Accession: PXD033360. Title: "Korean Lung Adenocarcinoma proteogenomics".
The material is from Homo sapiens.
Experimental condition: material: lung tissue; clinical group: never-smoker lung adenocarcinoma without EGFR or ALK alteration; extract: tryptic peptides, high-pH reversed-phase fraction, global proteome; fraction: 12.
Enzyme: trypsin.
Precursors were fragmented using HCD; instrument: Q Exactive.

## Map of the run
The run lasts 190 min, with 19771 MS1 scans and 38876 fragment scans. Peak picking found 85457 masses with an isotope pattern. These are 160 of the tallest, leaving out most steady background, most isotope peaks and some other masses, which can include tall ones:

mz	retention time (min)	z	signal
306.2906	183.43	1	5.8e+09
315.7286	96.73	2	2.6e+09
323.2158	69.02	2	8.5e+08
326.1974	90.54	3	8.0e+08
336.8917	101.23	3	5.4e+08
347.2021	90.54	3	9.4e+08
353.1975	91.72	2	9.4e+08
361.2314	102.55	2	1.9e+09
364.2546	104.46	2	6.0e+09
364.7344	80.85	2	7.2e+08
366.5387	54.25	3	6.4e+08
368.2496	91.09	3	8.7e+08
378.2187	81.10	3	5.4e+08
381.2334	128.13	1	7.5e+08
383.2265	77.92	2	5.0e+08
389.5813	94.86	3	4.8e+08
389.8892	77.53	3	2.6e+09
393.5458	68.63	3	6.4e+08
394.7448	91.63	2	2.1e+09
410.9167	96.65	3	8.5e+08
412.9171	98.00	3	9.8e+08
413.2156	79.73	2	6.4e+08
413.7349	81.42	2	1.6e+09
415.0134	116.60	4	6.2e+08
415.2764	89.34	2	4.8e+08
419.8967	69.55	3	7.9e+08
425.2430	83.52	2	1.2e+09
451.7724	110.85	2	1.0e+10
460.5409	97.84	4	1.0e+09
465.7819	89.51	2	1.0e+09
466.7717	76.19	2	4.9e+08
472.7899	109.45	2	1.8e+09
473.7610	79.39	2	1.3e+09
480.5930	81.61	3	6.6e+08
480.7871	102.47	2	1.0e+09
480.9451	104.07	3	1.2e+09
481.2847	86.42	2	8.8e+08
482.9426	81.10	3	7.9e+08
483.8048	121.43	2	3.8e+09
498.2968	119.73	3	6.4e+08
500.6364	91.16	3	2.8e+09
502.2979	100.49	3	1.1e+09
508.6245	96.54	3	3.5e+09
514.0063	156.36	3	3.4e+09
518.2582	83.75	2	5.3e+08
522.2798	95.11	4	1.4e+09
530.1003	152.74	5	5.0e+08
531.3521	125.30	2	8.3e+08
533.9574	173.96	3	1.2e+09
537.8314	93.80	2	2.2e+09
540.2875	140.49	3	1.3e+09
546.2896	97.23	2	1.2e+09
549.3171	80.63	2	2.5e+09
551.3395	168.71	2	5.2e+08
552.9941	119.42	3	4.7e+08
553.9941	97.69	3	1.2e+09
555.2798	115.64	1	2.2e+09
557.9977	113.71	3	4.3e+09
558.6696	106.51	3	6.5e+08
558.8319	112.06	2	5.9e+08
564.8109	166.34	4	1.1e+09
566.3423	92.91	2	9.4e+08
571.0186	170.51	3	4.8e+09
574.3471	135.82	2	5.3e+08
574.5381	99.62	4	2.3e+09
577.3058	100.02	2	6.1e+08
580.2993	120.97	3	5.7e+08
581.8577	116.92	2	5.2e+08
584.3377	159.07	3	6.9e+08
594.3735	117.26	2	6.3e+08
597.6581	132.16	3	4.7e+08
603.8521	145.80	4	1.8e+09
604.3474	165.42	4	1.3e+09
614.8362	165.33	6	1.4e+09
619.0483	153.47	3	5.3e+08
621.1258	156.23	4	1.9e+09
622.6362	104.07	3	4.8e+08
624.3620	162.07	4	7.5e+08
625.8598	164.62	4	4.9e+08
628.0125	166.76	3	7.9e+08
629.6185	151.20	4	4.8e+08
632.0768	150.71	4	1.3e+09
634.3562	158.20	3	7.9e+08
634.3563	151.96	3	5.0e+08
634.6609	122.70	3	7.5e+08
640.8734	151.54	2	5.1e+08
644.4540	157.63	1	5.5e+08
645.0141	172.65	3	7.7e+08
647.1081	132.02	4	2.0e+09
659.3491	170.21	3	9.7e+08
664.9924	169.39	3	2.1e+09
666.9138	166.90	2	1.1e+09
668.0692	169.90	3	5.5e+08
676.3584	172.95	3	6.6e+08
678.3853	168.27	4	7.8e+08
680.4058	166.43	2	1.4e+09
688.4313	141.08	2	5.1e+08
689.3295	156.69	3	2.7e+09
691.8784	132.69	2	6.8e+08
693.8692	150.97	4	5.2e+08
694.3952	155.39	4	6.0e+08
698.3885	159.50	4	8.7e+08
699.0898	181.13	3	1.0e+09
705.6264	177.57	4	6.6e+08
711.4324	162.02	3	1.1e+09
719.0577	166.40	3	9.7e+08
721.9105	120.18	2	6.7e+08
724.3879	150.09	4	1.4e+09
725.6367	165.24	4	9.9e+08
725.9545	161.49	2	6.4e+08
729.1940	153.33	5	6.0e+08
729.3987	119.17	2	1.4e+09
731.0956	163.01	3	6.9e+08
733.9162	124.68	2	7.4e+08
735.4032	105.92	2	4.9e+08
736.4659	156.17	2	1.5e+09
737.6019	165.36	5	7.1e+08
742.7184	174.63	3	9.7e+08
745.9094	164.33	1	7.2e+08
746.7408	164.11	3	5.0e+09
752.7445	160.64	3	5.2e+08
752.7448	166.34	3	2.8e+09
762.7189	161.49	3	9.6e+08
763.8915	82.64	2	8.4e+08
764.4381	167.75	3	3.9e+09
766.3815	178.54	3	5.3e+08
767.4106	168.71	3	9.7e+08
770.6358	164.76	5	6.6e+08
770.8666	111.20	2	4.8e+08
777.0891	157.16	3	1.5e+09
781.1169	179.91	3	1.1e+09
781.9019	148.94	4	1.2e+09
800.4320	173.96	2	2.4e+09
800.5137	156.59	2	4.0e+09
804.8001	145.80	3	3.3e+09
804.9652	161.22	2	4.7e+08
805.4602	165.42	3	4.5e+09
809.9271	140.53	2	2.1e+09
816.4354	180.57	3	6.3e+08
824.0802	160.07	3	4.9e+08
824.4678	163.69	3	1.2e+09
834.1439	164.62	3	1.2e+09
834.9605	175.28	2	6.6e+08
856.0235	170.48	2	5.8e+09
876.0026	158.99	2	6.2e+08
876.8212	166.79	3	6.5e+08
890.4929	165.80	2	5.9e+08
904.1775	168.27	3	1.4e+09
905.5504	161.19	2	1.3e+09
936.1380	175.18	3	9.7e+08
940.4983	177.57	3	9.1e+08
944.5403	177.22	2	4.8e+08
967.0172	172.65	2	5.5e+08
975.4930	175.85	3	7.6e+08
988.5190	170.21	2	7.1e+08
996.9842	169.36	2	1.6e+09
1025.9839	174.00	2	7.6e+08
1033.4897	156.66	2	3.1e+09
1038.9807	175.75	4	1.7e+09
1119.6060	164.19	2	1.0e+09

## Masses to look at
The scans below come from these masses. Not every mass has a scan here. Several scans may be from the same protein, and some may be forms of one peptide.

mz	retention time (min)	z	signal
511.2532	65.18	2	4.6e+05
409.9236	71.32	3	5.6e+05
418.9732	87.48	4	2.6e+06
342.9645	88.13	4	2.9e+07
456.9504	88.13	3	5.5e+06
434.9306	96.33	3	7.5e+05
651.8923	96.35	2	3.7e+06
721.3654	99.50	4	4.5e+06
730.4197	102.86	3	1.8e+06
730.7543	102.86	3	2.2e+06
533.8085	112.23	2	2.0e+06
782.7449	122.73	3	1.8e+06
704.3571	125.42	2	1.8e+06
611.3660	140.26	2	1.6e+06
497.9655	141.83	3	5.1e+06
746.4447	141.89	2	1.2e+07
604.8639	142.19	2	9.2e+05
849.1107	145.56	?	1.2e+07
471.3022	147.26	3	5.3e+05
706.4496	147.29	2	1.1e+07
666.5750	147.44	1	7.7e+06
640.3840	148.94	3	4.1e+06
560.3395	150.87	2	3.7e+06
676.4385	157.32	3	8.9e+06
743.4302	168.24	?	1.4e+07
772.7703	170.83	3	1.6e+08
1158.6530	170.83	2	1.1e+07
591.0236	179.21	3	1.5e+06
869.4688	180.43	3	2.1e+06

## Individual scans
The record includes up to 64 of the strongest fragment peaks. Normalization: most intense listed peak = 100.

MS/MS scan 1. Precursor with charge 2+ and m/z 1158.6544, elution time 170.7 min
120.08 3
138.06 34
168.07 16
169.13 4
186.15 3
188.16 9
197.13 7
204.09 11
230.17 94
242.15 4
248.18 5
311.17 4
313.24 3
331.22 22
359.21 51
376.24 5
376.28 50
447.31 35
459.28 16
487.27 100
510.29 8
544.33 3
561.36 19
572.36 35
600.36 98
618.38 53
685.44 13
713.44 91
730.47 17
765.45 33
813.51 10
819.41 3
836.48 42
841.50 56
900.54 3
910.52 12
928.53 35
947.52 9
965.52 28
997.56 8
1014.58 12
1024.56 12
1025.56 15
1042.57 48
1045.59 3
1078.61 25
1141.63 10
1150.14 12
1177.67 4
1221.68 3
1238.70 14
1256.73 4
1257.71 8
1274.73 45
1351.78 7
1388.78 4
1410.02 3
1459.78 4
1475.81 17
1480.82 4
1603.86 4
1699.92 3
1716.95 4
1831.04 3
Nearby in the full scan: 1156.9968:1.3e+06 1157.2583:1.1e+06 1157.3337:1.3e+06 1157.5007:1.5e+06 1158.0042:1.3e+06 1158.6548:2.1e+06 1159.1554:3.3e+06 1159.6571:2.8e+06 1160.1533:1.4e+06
Putative IDs:
#1 (tmt)-EQLLQSNPVLEAFGNAK(tmt): high
Protein: Unconventional myosin-Ib (MYO1B, O43795) (or a close relative)
Peak assignments: 376.28: y1; 447.31: y2; 561.36: y3; 618.38: y4; 765.45: y5; 836.48: y6; 965.52: y7; 1078.61: y8; 1177.67: y9; 1274.73: y10; 1388.78: y11; 1475.81: y12; 1603.86: y13; 1716.95: y14; 359.21: b1; 487.27: b2; 600.36: b3; 713.44: b4; 841.50: b5; 928.53: b6; 1042.57: b7; 1238.70: b9; 1351.78: b10; 1480.82: b11; 544.33: y3-NH3; 947.52: y7-H2O; 1256.73: y10-H2O; 1257.71: y10-NH3; 1699.92: y14-NH3; 910.52: b6-H2O; 1024.56: b7-H2O; 1221.68: b9-NH3; 331.22: a1; 459.28: a2; 572.36: a3; 685.44: a4; 813.51: a5; 900.54: a6; 1014.58: a7; 1150.14: p-NH3²⁺; 169.13: int PV-CO; 197.13: int PV; 242.15: int QL; 311.17: int NPV; 510.29: int PVLEA; 120.08: F immonium; 230.17: intact tag; 1025.56: b7-H2O 13C

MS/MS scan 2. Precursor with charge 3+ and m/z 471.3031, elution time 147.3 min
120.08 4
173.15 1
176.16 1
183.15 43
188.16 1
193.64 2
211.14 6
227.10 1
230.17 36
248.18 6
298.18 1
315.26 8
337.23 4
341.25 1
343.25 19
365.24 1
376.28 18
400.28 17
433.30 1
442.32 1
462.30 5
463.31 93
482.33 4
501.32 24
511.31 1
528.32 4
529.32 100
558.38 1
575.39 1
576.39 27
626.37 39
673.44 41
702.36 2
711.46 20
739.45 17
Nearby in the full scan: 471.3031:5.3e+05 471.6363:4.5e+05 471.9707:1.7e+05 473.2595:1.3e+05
Putative IDs:
#1 (tmt)-LGEPIPISK(tmt): high
Protein: Fumarylacetoacetase (FAH, P16930)
Peak assignments: 376.28: y1; 463.31: y2; 576.39: y3; 673.44: y4; 337.23: y4²⁺; 343.25: b1; 400.28: b2; 529.32: b3; 626.37: b4; 739.45: b5; 558.38: y3-H2O; 511.31: b3-H2O; 315.26: a1; 501.32: a3; 711.46: a5; 183.15: int PI-CO; 211.14: int PI; 227.10: int EP; 298.18: int PIS; 230.17: intact tag

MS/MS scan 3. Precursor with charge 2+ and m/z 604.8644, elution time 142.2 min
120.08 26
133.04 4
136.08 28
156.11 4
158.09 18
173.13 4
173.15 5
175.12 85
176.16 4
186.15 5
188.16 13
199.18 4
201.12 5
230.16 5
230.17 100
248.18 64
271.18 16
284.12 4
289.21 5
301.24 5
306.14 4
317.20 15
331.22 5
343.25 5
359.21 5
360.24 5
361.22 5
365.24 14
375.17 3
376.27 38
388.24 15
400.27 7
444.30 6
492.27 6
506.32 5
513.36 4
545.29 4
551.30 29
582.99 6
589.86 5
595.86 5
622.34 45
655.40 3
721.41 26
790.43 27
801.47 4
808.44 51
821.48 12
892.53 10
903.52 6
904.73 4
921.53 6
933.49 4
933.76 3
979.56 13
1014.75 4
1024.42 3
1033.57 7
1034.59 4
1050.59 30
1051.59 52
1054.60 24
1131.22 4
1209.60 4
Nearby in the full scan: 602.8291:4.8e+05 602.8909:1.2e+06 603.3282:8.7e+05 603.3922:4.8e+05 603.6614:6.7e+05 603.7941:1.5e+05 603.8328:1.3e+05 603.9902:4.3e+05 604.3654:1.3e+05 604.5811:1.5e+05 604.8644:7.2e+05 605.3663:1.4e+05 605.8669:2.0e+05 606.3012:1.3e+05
Putative IDs:
#1 (tmt)-SAYAVSLLR: high
Protein: Tetratricopeptide repeat protein 7A (TTC7A, Q9ULT0)
Peak assignments: 175.12: y1; 821.48: y7; 892.53: y8; 317.20: b1; 388.24: b2; 551.30: b3; 622.34: b4; 721.41: b5; 808.44: b6; 921.53: b7; 158.09: y1-NH3; 271.18: y2-NH3; 790.43: b6-H2O; 903.52: b7-H2O; 289.21: a1; 360.24: a2; 595.86: p-H2O²⁺; 173.13: int SL-CO; 201.12: int SL; 306.14: int AYA; 136.08: Y immonium; 230.17: intact tag

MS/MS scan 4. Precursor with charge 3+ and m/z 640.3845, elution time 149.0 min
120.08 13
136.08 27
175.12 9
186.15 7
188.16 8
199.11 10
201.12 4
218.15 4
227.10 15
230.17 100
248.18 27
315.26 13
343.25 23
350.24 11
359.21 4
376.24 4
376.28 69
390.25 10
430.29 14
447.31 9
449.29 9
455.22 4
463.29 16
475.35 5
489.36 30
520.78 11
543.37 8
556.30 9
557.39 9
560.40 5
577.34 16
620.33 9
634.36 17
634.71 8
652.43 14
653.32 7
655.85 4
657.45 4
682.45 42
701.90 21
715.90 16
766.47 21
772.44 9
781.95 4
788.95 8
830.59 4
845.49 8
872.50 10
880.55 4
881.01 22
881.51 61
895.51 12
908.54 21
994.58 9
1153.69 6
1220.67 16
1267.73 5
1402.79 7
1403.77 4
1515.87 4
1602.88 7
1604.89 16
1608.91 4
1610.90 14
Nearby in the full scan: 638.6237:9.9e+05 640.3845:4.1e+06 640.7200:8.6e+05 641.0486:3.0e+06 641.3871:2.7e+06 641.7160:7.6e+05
Putative IDs:
#1 (tmt)-ISLRPEVENYLK(tmt): high
Protein: tRNA (cytosine(72)-C(5))-methyltransferase NSUN6 (NSUN6, Q8TEA1)
Peak assignments: 376.28: y1; 489.36: y2; 652.43: y3; 766.47: y4; 895.51: y5; 994.58: y6; 1220.67: y8; 788.95: y11²⁺; 343.25: b1; 430.29: b2; 543.37: b3; 350.24: b4²⁺; 463.29: b6²⁺; 1153.69: b8; 577.34: b8²⁺; 1267.73: b9; 634.36: b9²⁺; 715.90: b10²⁺; 772.44: b11²⁺; 682.45: b4-NH3; 390.25: b5-NH3²⁺; 908.54: b6-NH3; 315.26: a1; 634.71: p-NH3³⁺; 199.11: int PE-CO; 201.12: int SL; 227.10: int PE; 455.22: int PEVE; 136.08: Y immonium; 230.17: intact tag

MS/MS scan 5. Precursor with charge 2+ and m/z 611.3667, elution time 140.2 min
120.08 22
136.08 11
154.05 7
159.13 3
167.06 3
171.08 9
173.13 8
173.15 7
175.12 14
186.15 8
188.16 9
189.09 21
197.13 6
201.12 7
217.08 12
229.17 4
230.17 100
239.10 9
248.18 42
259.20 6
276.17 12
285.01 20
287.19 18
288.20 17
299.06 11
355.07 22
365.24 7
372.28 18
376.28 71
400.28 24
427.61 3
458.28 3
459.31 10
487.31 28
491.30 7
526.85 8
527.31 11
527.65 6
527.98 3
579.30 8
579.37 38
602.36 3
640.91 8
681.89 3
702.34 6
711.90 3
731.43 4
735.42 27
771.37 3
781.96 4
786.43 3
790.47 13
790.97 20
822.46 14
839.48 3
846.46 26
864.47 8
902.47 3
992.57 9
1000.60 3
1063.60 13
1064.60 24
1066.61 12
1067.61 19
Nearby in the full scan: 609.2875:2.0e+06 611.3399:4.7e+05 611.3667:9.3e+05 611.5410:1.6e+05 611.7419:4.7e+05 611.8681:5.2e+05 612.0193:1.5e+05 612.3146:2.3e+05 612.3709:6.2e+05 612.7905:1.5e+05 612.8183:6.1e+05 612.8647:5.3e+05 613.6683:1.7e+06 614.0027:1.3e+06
Putative IDs:
#1 (tmt)-GLSPFDK(tmt): fairly high
Protein: Coiled-coil domain-containing protein 93 (CCDC93, Q567U6)
Peak assignments: 376.28: y1; 491.30: y2; 735.42: y4; 822.46: y5; 287.19: b1; 400.28: b2; 487.31: b3; 731.43: b5; 846.46: b6; 259.20: a1; 372.28: a2; 459.31: a3; 602.36: p-H2O²⁺; 120.08: F immonium; 230.17: intact tag

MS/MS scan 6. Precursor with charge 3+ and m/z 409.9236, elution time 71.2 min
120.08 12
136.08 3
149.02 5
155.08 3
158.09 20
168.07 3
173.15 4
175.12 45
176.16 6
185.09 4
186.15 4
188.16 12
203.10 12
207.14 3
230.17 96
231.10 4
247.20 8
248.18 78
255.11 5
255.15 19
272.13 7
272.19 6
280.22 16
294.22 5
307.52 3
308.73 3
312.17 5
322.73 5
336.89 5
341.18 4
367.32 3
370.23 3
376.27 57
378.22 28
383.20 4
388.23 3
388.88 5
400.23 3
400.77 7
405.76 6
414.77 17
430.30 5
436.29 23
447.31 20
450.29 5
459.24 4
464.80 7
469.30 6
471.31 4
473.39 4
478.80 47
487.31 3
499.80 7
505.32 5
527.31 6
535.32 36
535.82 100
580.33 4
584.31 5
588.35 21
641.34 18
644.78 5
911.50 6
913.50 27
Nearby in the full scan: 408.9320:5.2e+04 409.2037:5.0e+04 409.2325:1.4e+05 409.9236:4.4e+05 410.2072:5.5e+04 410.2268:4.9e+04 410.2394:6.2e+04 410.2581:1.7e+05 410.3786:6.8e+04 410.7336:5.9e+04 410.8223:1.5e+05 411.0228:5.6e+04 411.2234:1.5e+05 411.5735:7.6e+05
Putative IDs:
#1 (tmt)-K(tmt)GPSAGPR: high
Protein: Claudin-23 (CLDN23, Q96B33)
Peak assignments: 175.12: y1; 400.23: y4; 584.31: y6; 641.34: y7; 294.22: b1²⁺; 322.73: b2²⁺; 414.77: b4²⁺; 450.29: b5²⁺; 478.80: b6²⁺; 158.09: y1-NH3; 255.15: y2-NH3; 312.17: y3-NH3; 383.20: y4-NH3; 405.76: b4-H2O²⁺; 230.17: intact tag

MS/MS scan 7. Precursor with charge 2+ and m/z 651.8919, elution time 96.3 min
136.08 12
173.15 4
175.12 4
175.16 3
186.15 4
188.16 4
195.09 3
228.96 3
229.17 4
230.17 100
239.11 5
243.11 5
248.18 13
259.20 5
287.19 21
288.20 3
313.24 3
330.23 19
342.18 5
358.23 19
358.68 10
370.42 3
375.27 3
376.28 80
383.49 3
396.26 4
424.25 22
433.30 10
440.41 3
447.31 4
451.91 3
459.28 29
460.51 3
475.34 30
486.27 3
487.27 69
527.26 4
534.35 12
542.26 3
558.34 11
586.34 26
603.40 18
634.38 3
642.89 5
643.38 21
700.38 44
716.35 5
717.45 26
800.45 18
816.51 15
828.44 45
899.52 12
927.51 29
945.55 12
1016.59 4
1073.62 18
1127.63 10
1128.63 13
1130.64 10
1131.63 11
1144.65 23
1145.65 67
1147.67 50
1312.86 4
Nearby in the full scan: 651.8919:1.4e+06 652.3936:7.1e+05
Putative IDs:
#1 (tmt)-GAEVNQVK(tmt): high
Protein: Unconventional myosin-Ib (MYO1B, O43795)
Peak assignments: 376.28: y1; 475.34: y2; 603.40: y3; 816.51: y5; 1016.59: y7; 287.19: b1; 358.23: b2; 487.27: b3; 586.34: b4; 700.38: b5; 828.44: b6; 927.51: b7; 259.20: a1; 330.23: a2; 459.28: a3; 558.34: a4; 800.45: a6; 899.52: a7; 642.89: p-H2O²⁺; 643.38: p-NH3²⁺; 243.11: int NQ; 342.18: int VNQ; 230.17: intact tag

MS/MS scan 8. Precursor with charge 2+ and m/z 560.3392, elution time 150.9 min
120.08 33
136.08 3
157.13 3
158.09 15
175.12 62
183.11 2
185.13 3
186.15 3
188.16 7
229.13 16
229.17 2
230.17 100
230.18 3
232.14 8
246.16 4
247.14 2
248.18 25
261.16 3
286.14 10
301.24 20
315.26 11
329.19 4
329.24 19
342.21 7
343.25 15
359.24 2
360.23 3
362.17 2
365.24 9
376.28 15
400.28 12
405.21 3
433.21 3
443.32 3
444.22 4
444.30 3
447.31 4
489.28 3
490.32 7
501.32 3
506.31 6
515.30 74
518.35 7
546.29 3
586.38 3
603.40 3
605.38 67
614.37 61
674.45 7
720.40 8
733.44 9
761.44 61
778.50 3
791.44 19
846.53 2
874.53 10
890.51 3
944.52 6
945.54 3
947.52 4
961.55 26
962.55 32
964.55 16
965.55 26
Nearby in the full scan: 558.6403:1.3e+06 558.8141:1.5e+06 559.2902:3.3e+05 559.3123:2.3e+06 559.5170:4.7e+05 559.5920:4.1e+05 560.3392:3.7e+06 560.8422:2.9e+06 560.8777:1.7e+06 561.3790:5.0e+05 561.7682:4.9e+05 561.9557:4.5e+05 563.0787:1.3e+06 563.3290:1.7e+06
Putative IDs:
#1 (tmt)-VADVFLAR: high
Protein: FYVE, RhoGEF and PH domain-containing protein 5 (FGD5, Q6ZNL6)
Peak assignments: 175.12: y1; 246.16: y2; 359.24: y3; 506.31: y4; 605.38: y5; 720.40: y6; 791.44: y7; 329.24: b1; 400.28: b2; 515.30: b3; 614.37: b4; 761.44: b5; 874.53: b6; 158.09: y1-NH3; 229.13: y2-NH3; 342.21: y3-NH3; 489.28: y4-NH3; 301.24: a1; 586.38: a4; 733.44: a5; 846.53: a6; 157.13: int LA-CO; 185.13: int LA; 247.14: int VF; 261.16: int FL; 286.14: int ADV; 360.23: int VFL; 362.17: int DVF; 433.21: int ADVF; 120.08: F immonium; 230.17: intact tag

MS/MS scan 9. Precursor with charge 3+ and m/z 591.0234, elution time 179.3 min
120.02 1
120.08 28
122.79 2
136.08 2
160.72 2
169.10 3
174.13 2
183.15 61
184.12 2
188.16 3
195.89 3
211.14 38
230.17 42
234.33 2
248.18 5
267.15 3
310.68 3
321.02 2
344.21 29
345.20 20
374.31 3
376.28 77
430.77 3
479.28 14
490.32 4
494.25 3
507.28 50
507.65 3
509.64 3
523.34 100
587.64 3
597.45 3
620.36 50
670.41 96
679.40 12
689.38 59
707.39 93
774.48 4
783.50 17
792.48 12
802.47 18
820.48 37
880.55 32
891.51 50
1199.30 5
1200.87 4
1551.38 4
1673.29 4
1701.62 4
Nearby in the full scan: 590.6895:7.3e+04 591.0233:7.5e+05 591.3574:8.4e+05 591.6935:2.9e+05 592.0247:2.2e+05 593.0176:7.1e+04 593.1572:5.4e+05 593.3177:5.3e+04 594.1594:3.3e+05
Putative IDs:
#1 (tmt)-NYLSLAPLFFK(tmt): high
Protein: AP-3 complex subunit delta-1 (AP3D1, O14617)
Peak assignments: 376.28: y1; 523.34: y2; 670.41: y3; 783.50: y4; 880.55: y5; 344.21: b1; 507.28: b2; 620.36: b3; 707.39: b4; 820.48: b5; 891.51: b6; 689.38: b4-H2O; 802.47: b5-H2O; 479.28: a2; 679.40: a4; 792.48: a5; 169.10: int AP; 183.15: int PL-CO; 211.14: int PL; 120.08: F immonium; 136.08: Y immonium; 230.17: intact tag

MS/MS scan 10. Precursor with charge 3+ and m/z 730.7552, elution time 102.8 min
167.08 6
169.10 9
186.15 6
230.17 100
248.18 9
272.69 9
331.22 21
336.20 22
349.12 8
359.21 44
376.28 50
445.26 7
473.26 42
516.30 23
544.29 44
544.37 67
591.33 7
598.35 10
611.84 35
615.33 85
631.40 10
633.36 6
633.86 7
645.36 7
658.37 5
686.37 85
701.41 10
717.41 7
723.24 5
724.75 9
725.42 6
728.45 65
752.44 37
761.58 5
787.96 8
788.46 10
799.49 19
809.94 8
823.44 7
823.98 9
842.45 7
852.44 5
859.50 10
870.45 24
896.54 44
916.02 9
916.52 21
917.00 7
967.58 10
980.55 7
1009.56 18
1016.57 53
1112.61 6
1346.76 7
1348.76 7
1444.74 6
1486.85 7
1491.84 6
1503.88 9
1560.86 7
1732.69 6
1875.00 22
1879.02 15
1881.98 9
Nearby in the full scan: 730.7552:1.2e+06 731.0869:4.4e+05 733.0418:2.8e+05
Putative IDs:
#1 (tmt)-ENAAAPSPVRAPAPSPAK(tmt) picked at isotope +1: high
Protein: Paralemmin-1 (PALM, O75781)
Peak assignments: 376.28: y1; 544.37: y3; 272.69: y3²⁺; 631.40: y4; 728.45: y5; 799.49: y6; 896.54: y7; 967.58: y8; 1503.88: y13; 752.44: y13²⁺; 787.96: y14²⁺; 916.02: y17²⁺; 359.21: b1; 473.26: b2; 544.29: b3; 615.33: b4; 686.37: b5; 870.45: b7; 611.84: b10²⁺; 823.44: b15²⁺; 1486.85: y13-NH3; 852.44: b7-H2O; 331.22: a1; 445.26: a2; 516.30: a3; 658.37: a5; 842.45: a7; 724.75: p-NH3³⁺; 169.10: int AP; 230.17: intact tag; 788.46: y14²⁺ 13C; 916.52: y17²⁺ 13C

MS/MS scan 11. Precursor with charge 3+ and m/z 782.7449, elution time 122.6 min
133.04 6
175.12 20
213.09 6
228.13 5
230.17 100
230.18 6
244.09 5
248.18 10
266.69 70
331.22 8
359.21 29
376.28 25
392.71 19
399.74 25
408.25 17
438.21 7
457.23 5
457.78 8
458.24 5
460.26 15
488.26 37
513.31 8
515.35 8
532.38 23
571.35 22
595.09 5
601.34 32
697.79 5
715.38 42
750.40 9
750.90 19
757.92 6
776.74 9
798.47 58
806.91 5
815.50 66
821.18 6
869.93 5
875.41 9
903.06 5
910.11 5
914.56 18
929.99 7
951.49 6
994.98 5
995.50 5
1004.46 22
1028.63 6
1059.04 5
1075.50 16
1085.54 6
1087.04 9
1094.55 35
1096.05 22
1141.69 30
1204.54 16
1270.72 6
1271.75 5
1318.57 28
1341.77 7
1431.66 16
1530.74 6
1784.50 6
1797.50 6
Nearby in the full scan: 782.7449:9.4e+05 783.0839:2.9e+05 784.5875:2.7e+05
Putative IDs:
#1 (tmt)-EELNC(cam)EAEGGLVPADRK(tmt) picked at isotope +1: high
Protein: FYVE, RhoGEF and PH domain-containing protein 5 (FGD5, Q6ZNL6)
Peak assignments: 376.28: y1; 532.38: y2; 266.69: y2²⁺; 815.50: y5; 408.25: y5²⁺; 914.56: y6; 457.78: y6²⁺; 1141.69: y9; 571.35: y9²⁺; 1341.77: y11; 359.21: b1; 488.26: b2; 601.34: b3; 715.38: b4; 875.41: b5; 1004.46: b6; 1075.50: b7; 1204.54: b8; 1318.57: b10; 1431.66: b11; 1530.74: b12; 515.35: y2-NH3; 798.47: y5-NH3; 399.74: y5-NH3²⁺; 806.91: y13-H2O²⁺; 331.22: a1; 460.26: a2; 776.74: p-NH3³⁺; 228.13: int LN; 244.09: int EGG; 133.04: C(cam) immonium; 230.17: intact tag

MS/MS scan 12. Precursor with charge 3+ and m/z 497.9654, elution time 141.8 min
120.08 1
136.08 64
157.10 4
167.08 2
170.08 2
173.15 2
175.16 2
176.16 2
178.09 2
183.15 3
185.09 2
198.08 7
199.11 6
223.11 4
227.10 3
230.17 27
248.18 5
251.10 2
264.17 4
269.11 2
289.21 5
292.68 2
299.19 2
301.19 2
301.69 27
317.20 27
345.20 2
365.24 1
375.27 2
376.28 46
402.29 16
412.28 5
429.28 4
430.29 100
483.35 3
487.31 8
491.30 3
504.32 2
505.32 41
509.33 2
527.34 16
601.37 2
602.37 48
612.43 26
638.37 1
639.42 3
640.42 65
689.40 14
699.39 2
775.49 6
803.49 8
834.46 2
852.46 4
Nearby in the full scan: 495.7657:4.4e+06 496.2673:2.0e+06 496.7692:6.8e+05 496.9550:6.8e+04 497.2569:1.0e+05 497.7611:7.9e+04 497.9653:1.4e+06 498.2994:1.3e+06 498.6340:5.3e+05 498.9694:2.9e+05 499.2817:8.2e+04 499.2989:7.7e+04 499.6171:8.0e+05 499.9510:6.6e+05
Putative IDs:
#1 (tmt)-SLPIYSPEK(tmt): high
Protein: Unconventional myosin-Ib (MYO1B, O43795)
Peak assignments: 376.28: y1; 505.32: y2; 602.37: y3; 301.69: y3²⁺; 689.40: y4; 345.20: y4²⁺; 852.46: y5; 317.20: b1; 430.29: b2; 527.34: b3; 640.42: b4; 803.49: b5; 487.31: y2-H2O; 292.68: y3-H2O²⁺; 834.46: y5-H2O; 412.28: b2-H2O; 509.33: b3-H2O; 289.21: a1; 402.29: a2; 612.43: a4; 775.49: a5; 157.10: int SP-CO; 167.08: int SP-H2O; 185.09: int SP; 199.11: int PE-CO; 223.11: int YS-CO; 227.10: int PE; 251.10: int YS; 136.08: Y immonium; 230.17: intact tag

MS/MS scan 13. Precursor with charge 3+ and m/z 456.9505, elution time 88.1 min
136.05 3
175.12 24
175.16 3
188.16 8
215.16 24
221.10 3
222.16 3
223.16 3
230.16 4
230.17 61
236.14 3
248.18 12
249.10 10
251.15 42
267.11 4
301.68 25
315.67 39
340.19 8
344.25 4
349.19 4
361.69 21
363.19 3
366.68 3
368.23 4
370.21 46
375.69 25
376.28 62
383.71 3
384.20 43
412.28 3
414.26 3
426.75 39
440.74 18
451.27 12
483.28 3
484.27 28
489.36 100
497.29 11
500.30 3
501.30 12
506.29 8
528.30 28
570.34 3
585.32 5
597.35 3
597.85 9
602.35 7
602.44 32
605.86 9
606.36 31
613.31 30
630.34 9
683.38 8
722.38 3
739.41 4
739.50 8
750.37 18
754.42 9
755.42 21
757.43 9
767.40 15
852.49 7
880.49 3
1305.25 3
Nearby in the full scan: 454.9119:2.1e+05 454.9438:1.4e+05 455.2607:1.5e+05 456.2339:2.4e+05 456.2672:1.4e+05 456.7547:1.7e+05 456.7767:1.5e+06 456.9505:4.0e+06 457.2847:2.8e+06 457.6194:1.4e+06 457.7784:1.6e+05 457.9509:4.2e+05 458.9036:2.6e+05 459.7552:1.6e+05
Putative IDs:
#1 (tmt)-RDEHLLK(tmt): high
Protein: Importin subunit alpha-3 (KPNA4, O00629) (or a close relative)
Peak assignments: 376.28: y1; 489.36: y2; 602.44: y3; 739.50: y4; 501.30: b2; 251.15: b2²⁺; 630.34: b3; 315.67: b3²⁺; 767.40: b4; 384.20: b4²⁺; 880.49: b5; 440.74: b5²⁺; 497.29: b6²⁺; 484.27: b2-NH3; 613.31: b3-NH3; 750.37: b4-NH3; 375.69: b4-NH3²⁺; 602.35: a3; 739.41: a4; 852.49: a5; 451.27: p-NH3³⁺; 249.10: int EH-H2O; 267.11: int EH; 230.17: intact tag

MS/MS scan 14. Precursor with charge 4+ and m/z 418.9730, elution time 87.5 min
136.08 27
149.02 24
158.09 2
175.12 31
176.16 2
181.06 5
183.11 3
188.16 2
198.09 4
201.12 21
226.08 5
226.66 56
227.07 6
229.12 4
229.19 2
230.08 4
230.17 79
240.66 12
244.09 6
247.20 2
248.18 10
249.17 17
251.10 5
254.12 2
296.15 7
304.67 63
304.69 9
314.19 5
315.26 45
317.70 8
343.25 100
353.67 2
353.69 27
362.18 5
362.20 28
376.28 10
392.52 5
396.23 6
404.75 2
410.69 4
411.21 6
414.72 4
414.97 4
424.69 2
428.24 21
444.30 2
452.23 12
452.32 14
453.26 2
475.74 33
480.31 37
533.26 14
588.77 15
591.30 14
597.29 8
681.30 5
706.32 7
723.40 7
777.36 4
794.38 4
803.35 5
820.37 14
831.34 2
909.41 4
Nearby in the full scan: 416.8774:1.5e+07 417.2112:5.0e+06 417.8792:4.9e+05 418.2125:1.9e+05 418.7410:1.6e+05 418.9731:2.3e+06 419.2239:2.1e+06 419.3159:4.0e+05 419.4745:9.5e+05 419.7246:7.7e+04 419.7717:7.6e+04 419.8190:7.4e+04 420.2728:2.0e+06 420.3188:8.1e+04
Putative IDs:
#1 (tmt)-LHQDINDYNRR: high
Protein: E3 ubiquitin-protein ligase RNF170 (RNF170, Q96K19)
Peak assignments: 175.12: y1; 304.67: y4²⁺; 362.18: y5²⁺; 475.74: y7²⁺; 533.26: y8²⁺; 597.29: y9²⁺; 343.25: b1; 480.31: b2; 240.66: b2²⁺; 304.69: b3²⁺; 723.40: b4; 362.20: b4²⁺; 158.09: y1-NH3; 314.19: y2-NH3; 428.24: y3-NH3; 591.30: y4-NH3; 296.15: y4-NH3²⁺; 706.32: y5-NH3; 353.67: y5-NH3²⁺; 820.37: y6-NH3; 410.69: y6-NH3²⁺; 588.77: y9-NH3²⁺; 353.69: b4-NH3²⁺; 315.26: a1; 452.32: a2; 414.72: p-NH3⁴⁺; 201.12: int DI-CO; 229.12: int DI; 230.08: int ND; 244.09: int QD; 136.08: Y immonium; 230.17: intact tag; 414.97: p-NH3⁴⁺ 13C

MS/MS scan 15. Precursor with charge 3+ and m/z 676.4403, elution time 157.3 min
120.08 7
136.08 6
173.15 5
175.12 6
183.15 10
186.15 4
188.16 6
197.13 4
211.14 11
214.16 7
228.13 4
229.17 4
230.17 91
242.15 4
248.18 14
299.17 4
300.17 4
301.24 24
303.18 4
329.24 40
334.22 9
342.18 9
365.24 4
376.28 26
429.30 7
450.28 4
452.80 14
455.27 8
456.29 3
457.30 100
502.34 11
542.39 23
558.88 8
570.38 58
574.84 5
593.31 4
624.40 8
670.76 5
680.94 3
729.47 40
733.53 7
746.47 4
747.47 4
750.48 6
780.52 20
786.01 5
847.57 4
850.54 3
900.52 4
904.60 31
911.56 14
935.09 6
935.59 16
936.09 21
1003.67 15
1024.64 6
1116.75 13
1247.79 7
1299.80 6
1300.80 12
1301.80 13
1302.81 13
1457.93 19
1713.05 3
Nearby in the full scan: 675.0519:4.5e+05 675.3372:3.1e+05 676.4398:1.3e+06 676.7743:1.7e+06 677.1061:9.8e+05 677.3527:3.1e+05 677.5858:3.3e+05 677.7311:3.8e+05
Putative IDs:
#1 (tmt)-VQIPIMLVGNK(tmt)K(tmt): high
Protein: GTP-binding protein Rheb (RHEB, Q15382)
Peak assignments: 376.28: y1; 733.53: y2; 847.57: y3; 904.60: y4; 452.80: y4²⁺; 1003.67: y5; 502.34: y5²⁺; 1116.75: y6; 558.88: y6²⁺; 1247.79: y7; 624.40: y7²⁺; 680.94: y8²⁺; 1457.93: y9; 729.47: y9²⁺; 786.01: y10²⁺; 329.24: b1; 457.30: b2; 570.38: b3; 780.52: b5; 911.56: b6; 1024.64: b7; 301.24: a1; 429.30: a2; 542.39: a3; 670.76: p-NH3³⁺; 183.15: int IP-CO; 211.14: int IP; 214.16: int QI-CO; 242.15: int QI; 342.18: int PIM; 455.27: int IPIM; 230.17: intact tag

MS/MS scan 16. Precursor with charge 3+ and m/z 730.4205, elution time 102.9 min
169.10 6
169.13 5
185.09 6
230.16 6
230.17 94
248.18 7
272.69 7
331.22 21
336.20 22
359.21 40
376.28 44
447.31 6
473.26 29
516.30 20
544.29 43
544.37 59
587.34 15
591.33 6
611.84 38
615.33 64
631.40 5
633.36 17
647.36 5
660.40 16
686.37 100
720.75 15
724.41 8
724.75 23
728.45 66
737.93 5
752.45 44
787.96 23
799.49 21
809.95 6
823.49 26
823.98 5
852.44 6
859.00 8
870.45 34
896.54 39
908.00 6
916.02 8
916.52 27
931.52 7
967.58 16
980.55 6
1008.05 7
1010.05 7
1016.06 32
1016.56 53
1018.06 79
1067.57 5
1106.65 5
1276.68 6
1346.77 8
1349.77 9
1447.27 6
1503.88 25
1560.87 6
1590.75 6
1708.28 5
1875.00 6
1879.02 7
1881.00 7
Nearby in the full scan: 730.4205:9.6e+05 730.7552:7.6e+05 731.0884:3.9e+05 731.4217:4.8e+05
Putative IDs:
#1 (tmt)-ENAAAPSPVRAPAPSPAK(tmt): high
Protein: Paralemmin-1 (PALM, O75781)
Peak assignments: 376.28: y1; 447.31: y2; 544.37: y3; 272.69: y3²⁺; 631.40: y4; 728.45: y5; 799.49: y6; 896.54: y7; 967.58: y8; 660.40: y11²⁺; 1503.88: y13; 752.45: y13²⁺; 787.96: y14²⁺; 823.49: y15²⁺; 859.00: y16²⁺; 916.02: y17²⁺; 359.21: b1; 473.26: b2; 544.29: b3; 615.33: b4; 686.37: b5; 870.45: b7; 611.84: b10²⁺; 647.36: b11²⁺; 1106.65: y9-NH3; 852.44: b7-H2O; 1276.68: b11-NH3; 331.22: a1; 516.30: a3; 587.34: a4; 724.41: p-H2O³⁺; 724.75: p-NH3³⁺; 169.10: int AP; 185.09: int PS; 230.17: intact tag

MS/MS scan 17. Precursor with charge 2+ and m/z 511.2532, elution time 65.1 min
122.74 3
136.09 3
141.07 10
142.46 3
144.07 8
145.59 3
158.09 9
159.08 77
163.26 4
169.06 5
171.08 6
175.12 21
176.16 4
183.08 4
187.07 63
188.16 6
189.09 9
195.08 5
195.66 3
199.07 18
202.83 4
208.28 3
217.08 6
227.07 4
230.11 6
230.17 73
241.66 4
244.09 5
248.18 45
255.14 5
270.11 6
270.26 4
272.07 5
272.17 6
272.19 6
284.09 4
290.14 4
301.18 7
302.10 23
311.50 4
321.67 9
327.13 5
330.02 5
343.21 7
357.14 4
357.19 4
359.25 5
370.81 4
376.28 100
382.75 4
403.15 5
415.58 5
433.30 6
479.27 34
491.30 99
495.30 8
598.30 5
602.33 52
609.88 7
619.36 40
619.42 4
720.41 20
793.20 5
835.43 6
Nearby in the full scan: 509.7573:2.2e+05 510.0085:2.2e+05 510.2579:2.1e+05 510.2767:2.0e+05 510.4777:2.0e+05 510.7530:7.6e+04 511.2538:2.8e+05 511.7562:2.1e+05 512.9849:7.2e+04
Putative IDs:
#1 DADTQDK(tmt): fairly high
Protein: Bifunctional UDP-N-acetylglucosamine 2-epimerase/N-acetylmannosamine kinase (GNE, Q9Y223)
Peak assignments: 376.28: y1; 491.30: y2; 619.36: y3; 720.41: y4; 835.43: y5; 187.07: b2; 302.10: b3; 403.15: b4; 359.25: y1-NH3; 602.33: y3-NH3; 169.06: b2-H2O; 284.09: b3-H2O; 159.08: a2; 189.09: int DT-CO; 199.07: int DT-H2O; 217.08: int DT; 230.11: int TQ; 244.09: int QD; 230.17: intact tag

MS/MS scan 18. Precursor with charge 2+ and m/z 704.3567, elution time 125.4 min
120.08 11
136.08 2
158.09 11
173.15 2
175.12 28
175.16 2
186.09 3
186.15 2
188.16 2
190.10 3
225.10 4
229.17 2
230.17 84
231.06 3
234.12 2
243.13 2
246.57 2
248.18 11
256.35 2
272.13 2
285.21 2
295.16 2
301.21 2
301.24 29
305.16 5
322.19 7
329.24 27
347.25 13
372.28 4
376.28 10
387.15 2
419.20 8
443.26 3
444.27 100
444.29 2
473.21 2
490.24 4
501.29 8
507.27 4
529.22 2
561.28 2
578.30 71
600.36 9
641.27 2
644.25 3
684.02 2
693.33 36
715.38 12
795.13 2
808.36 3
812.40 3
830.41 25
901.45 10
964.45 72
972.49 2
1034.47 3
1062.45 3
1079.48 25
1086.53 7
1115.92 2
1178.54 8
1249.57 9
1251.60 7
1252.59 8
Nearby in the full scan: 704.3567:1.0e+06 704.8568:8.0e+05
Putative IDs:
#1 (tmt)-VN(deam)GVDDAANFR: high
Protein: Unconventional myosin-Ib (MYO1B, O43795)
Peak assignments: 175.12: y1; 322.19: y2; 507.27: y4; 578.30: y5; 693.33: y6; 808.36: y7; 964.45: y9; 1079.48: y10; 329.24: b1; 444.27: b2; 501.29: b3; 600.36: b4; 715.38: b5; 830.41: b6; 901.45: b7; 972.49: b8; 1086.53: b9; 158.09: y1-NH3; 305.16: y2-NH3; 419.20: y3-NH3; 490.24: y4-NH3; 561.28: y5-NH3; 1062.45: y10-NH3; 812.40: b6-H2O; 301.24: a1; 186.09: int AN; 231.06: int DD; 387.15: int N(deam)GVD; 120.08: F immonium; 230.17: intact tag

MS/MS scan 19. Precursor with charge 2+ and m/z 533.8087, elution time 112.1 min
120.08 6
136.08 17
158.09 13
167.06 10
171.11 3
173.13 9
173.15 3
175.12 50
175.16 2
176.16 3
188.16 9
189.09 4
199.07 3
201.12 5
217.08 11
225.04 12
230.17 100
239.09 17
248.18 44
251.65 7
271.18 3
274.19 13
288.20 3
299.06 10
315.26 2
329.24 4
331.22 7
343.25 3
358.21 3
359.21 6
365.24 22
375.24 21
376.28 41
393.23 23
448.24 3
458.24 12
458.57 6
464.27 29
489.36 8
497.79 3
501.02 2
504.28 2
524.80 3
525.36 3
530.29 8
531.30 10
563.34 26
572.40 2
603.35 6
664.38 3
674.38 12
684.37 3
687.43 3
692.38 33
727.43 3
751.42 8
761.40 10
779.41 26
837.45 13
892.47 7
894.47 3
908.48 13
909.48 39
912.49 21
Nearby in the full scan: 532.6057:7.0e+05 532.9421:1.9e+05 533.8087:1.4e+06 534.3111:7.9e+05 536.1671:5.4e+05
Putative IDs:
#1 (tmt)-YAVESIR: high
Protein: Ribosome-releasing factor 2, mitochondrial (GFM2, Q969S9)
Peak assignments: 175.12: y1; 288.20: y2; 375.24: y3; 504.28: y4; 603.35: y5; 674.38: y6; 393.23: b1; 464.27: b2; 563.34: b3; 692.38: b4; 779.41: b5; 158.09: y1-NH3; 271.18: y2-NH3; 358.21: y3-NH3; 761.40: b5-H2O; 365.24: a1; 664.38: a4; 751.42: a5; 524.80: p-H2O²⁺; 136.08: Y immonium; 230.17: intact tag

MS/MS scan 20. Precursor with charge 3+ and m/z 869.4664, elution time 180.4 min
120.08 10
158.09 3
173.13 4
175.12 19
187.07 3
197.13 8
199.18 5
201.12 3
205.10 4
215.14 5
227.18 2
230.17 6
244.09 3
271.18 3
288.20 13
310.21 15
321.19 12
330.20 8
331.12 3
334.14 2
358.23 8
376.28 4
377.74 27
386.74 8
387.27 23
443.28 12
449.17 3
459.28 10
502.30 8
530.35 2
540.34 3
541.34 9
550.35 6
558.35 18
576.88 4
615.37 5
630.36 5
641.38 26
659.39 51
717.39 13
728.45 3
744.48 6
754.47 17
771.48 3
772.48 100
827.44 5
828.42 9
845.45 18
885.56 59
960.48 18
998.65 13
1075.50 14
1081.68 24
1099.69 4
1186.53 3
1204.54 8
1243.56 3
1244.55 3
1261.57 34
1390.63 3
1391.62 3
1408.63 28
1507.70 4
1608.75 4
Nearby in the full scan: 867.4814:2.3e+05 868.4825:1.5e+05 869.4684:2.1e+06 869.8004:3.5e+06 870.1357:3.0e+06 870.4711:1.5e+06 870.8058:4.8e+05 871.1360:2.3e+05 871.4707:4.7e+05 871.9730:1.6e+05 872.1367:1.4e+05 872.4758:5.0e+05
Putative IDs:
#1 (tmt)-QTVTLLLTVFGEDDQSQDVLR: high
Protein: E3 ubiquitin-protein ligase RNF170 (RNF170, Q96K19)
Peak assignments: 175.12: y1; 288.20: y2; 387.27: y3; 502.30: y4; 630.36: y5; 717.39: y6; 845.45: y7; 960.48: y8; 1075.50: y9; 1204.54: y10; 1261.57: y11; 1408.63: y12; 1507.70: y13; 1608.75: y14; 358.23: b1; 459.28: b2; 558.35: b3; 659.39: b4; 772.48: b5; 885.56: b6; 998.65: b7; 1099.69: b8; 158.09: y1-NH3; 271.18: y2-NH3; 827.44: y7-H2O; 828.42: y7-NH3; 1186.53: y10-H2O; 1243.56: y11-H2O; 1244.55: y11-NH3; 1390.63: y12-H2O; 1391.62: y12-NH3; 540.34: b3-H2O; 641.38: b4-H2O; 754.47: b5-H2O; 1081.68: b8-H2O; 530.35: a3; 744.48: a5; 173.13: int TV-CO; 187.07: int GE; 197.13: int TL-H2O; 199.18: int LL-CO; 201.12: int TV; 205.10: int FG; 215.14: int TL; 227.18: int LL; 244.09: int DQ; 331.12: int DQS; 334.14: int FGE; 449.17: int FGED; 120.08: F immonium; 230.17: intact tag

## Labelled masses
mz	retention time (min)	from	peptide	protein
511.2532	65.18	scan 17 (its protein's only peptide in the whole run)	DADTQDK(tmt)	GNE (rests on one peptide)
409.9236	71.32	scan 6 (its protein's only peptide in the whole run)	(tmt)-K(tmt)GPSAGPR	CLDN23 (rests on one peptide)
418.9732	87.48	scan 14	(tmt)-LHQDINDYNRR	RNF170
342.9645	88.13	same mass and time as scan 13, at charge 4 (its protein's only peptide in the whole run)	(tmt)-RDEHLLK(tmt)	KPNA4 (or a close relative) (rests on one peptide)
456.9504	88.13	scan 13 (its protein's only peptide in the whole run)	(tmt)-RDEHLLK(tmt)	KPNA4 (or a close relative) (rests on one peptide)
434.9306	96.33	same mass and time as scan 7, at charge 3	(tmt)-GAEVNQVK(tmt)	MYO1B
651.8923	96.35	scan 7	(tmt)-GAEVNQVK(tmt)	MYO1B
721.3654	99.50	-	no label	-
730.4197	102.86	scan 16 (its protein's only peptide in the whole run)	(tmt)-ENAAAPSPVRAPAPSPAK(tmt)	PALM (rests on one peptide)
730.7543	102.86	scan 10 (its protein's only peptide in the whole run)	(tmt)-ENAAAPSPVRAPAPSPAK(tmt) picked at isotope +1	PALM (rests on one peptide)
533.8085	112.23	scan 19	(tmt)-YAVESIR	GFM2
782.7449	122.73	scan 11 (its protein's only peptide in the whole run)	(tmt)-EELNC(cam)EAEGGLVPADRK(tmt) picked at isotope +1	FGD5 (rests on one peptide)
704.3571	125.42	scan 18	(tmt)-VN(deam)GVDDAANFR	MYO1B
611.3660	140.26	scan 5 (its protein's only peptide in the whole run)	(tmt)-GLSPFDK(tmt)	CCDC93 (rests on one peptide)
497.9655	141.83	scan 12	(tmt)-SLPIYSPEK(tmt)	MYO1B
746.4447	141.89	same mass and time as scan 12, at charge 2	(tmt)-SLPIYSPEK(tmt)	MYO1B
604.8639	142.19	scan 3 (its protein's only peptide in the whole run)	(tmt)-SAYAVSLLR	TTC7A (rests on one peptide)
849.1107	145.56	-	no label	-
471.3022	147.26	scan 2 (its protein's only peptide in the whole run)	(tmt)-LGEPIPISK(tmt)	FAH (rests on one peptide)
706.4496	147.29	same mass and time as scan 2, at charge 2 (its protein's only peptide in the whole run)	(tmt)-LGEPIPISK(tmt)	FAH (rests on one peptide)
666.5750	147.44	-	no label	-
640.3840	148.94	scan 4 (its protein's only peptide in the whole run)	(tmt)-ISLRPEVENYLK(tmt)	NSUN6 (rests on one peptide)
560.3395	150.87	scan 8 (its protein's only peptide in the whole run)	(tmt)-VADVFLAR	FGD5 (rests on one peptide)
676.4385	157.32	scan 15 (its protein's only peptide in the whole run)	(tmt)-VQIPIMLVGNK(tmt)K(tmt)	RHEB (rests on one peptide)
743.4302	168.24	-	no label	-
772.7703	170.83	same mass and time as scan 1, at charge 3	(tmt)-EQLLQSNPVLEAFGNAK(tmt)	MYO1B (or a close relative)
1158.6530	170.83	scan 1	(tmt)-EQLLQSNPVLEAFGNAK(tmt)	MYO1B (or a close relative)
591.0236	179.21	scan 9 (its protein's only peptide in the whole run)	(tmt)-NYLSLAPLFFK(tmt)	AP3D1 (rests on one peptide)
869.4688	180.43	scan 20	(tmt)-QTVTLLLTVFGEDDQSQDVLR	RNF170

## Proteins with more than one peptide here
- Scans 1, 7, 12 and 18: 4 peptides of Unconventional myosin-Ib (MYO1B, O43795). These scans cover residues 60-68, 132-156 and 242-252 of its 1136 residues. 1 of the peptides could also come from a close relative.
- Scans 8 and 11: 2 peptides of FYVE, RhoGEF and PH domain-containing protein 5 (FGD5, Q6ZNL6). These scans cover residues 460-476 and 976-983 of its 1462 residues.
- Scans 14 and 20: 2 peptides of E3 ubiquitin-protein ligase RNF170 (RNF170, Q96K19). These scans cover residues 131-162 of its 258 residues.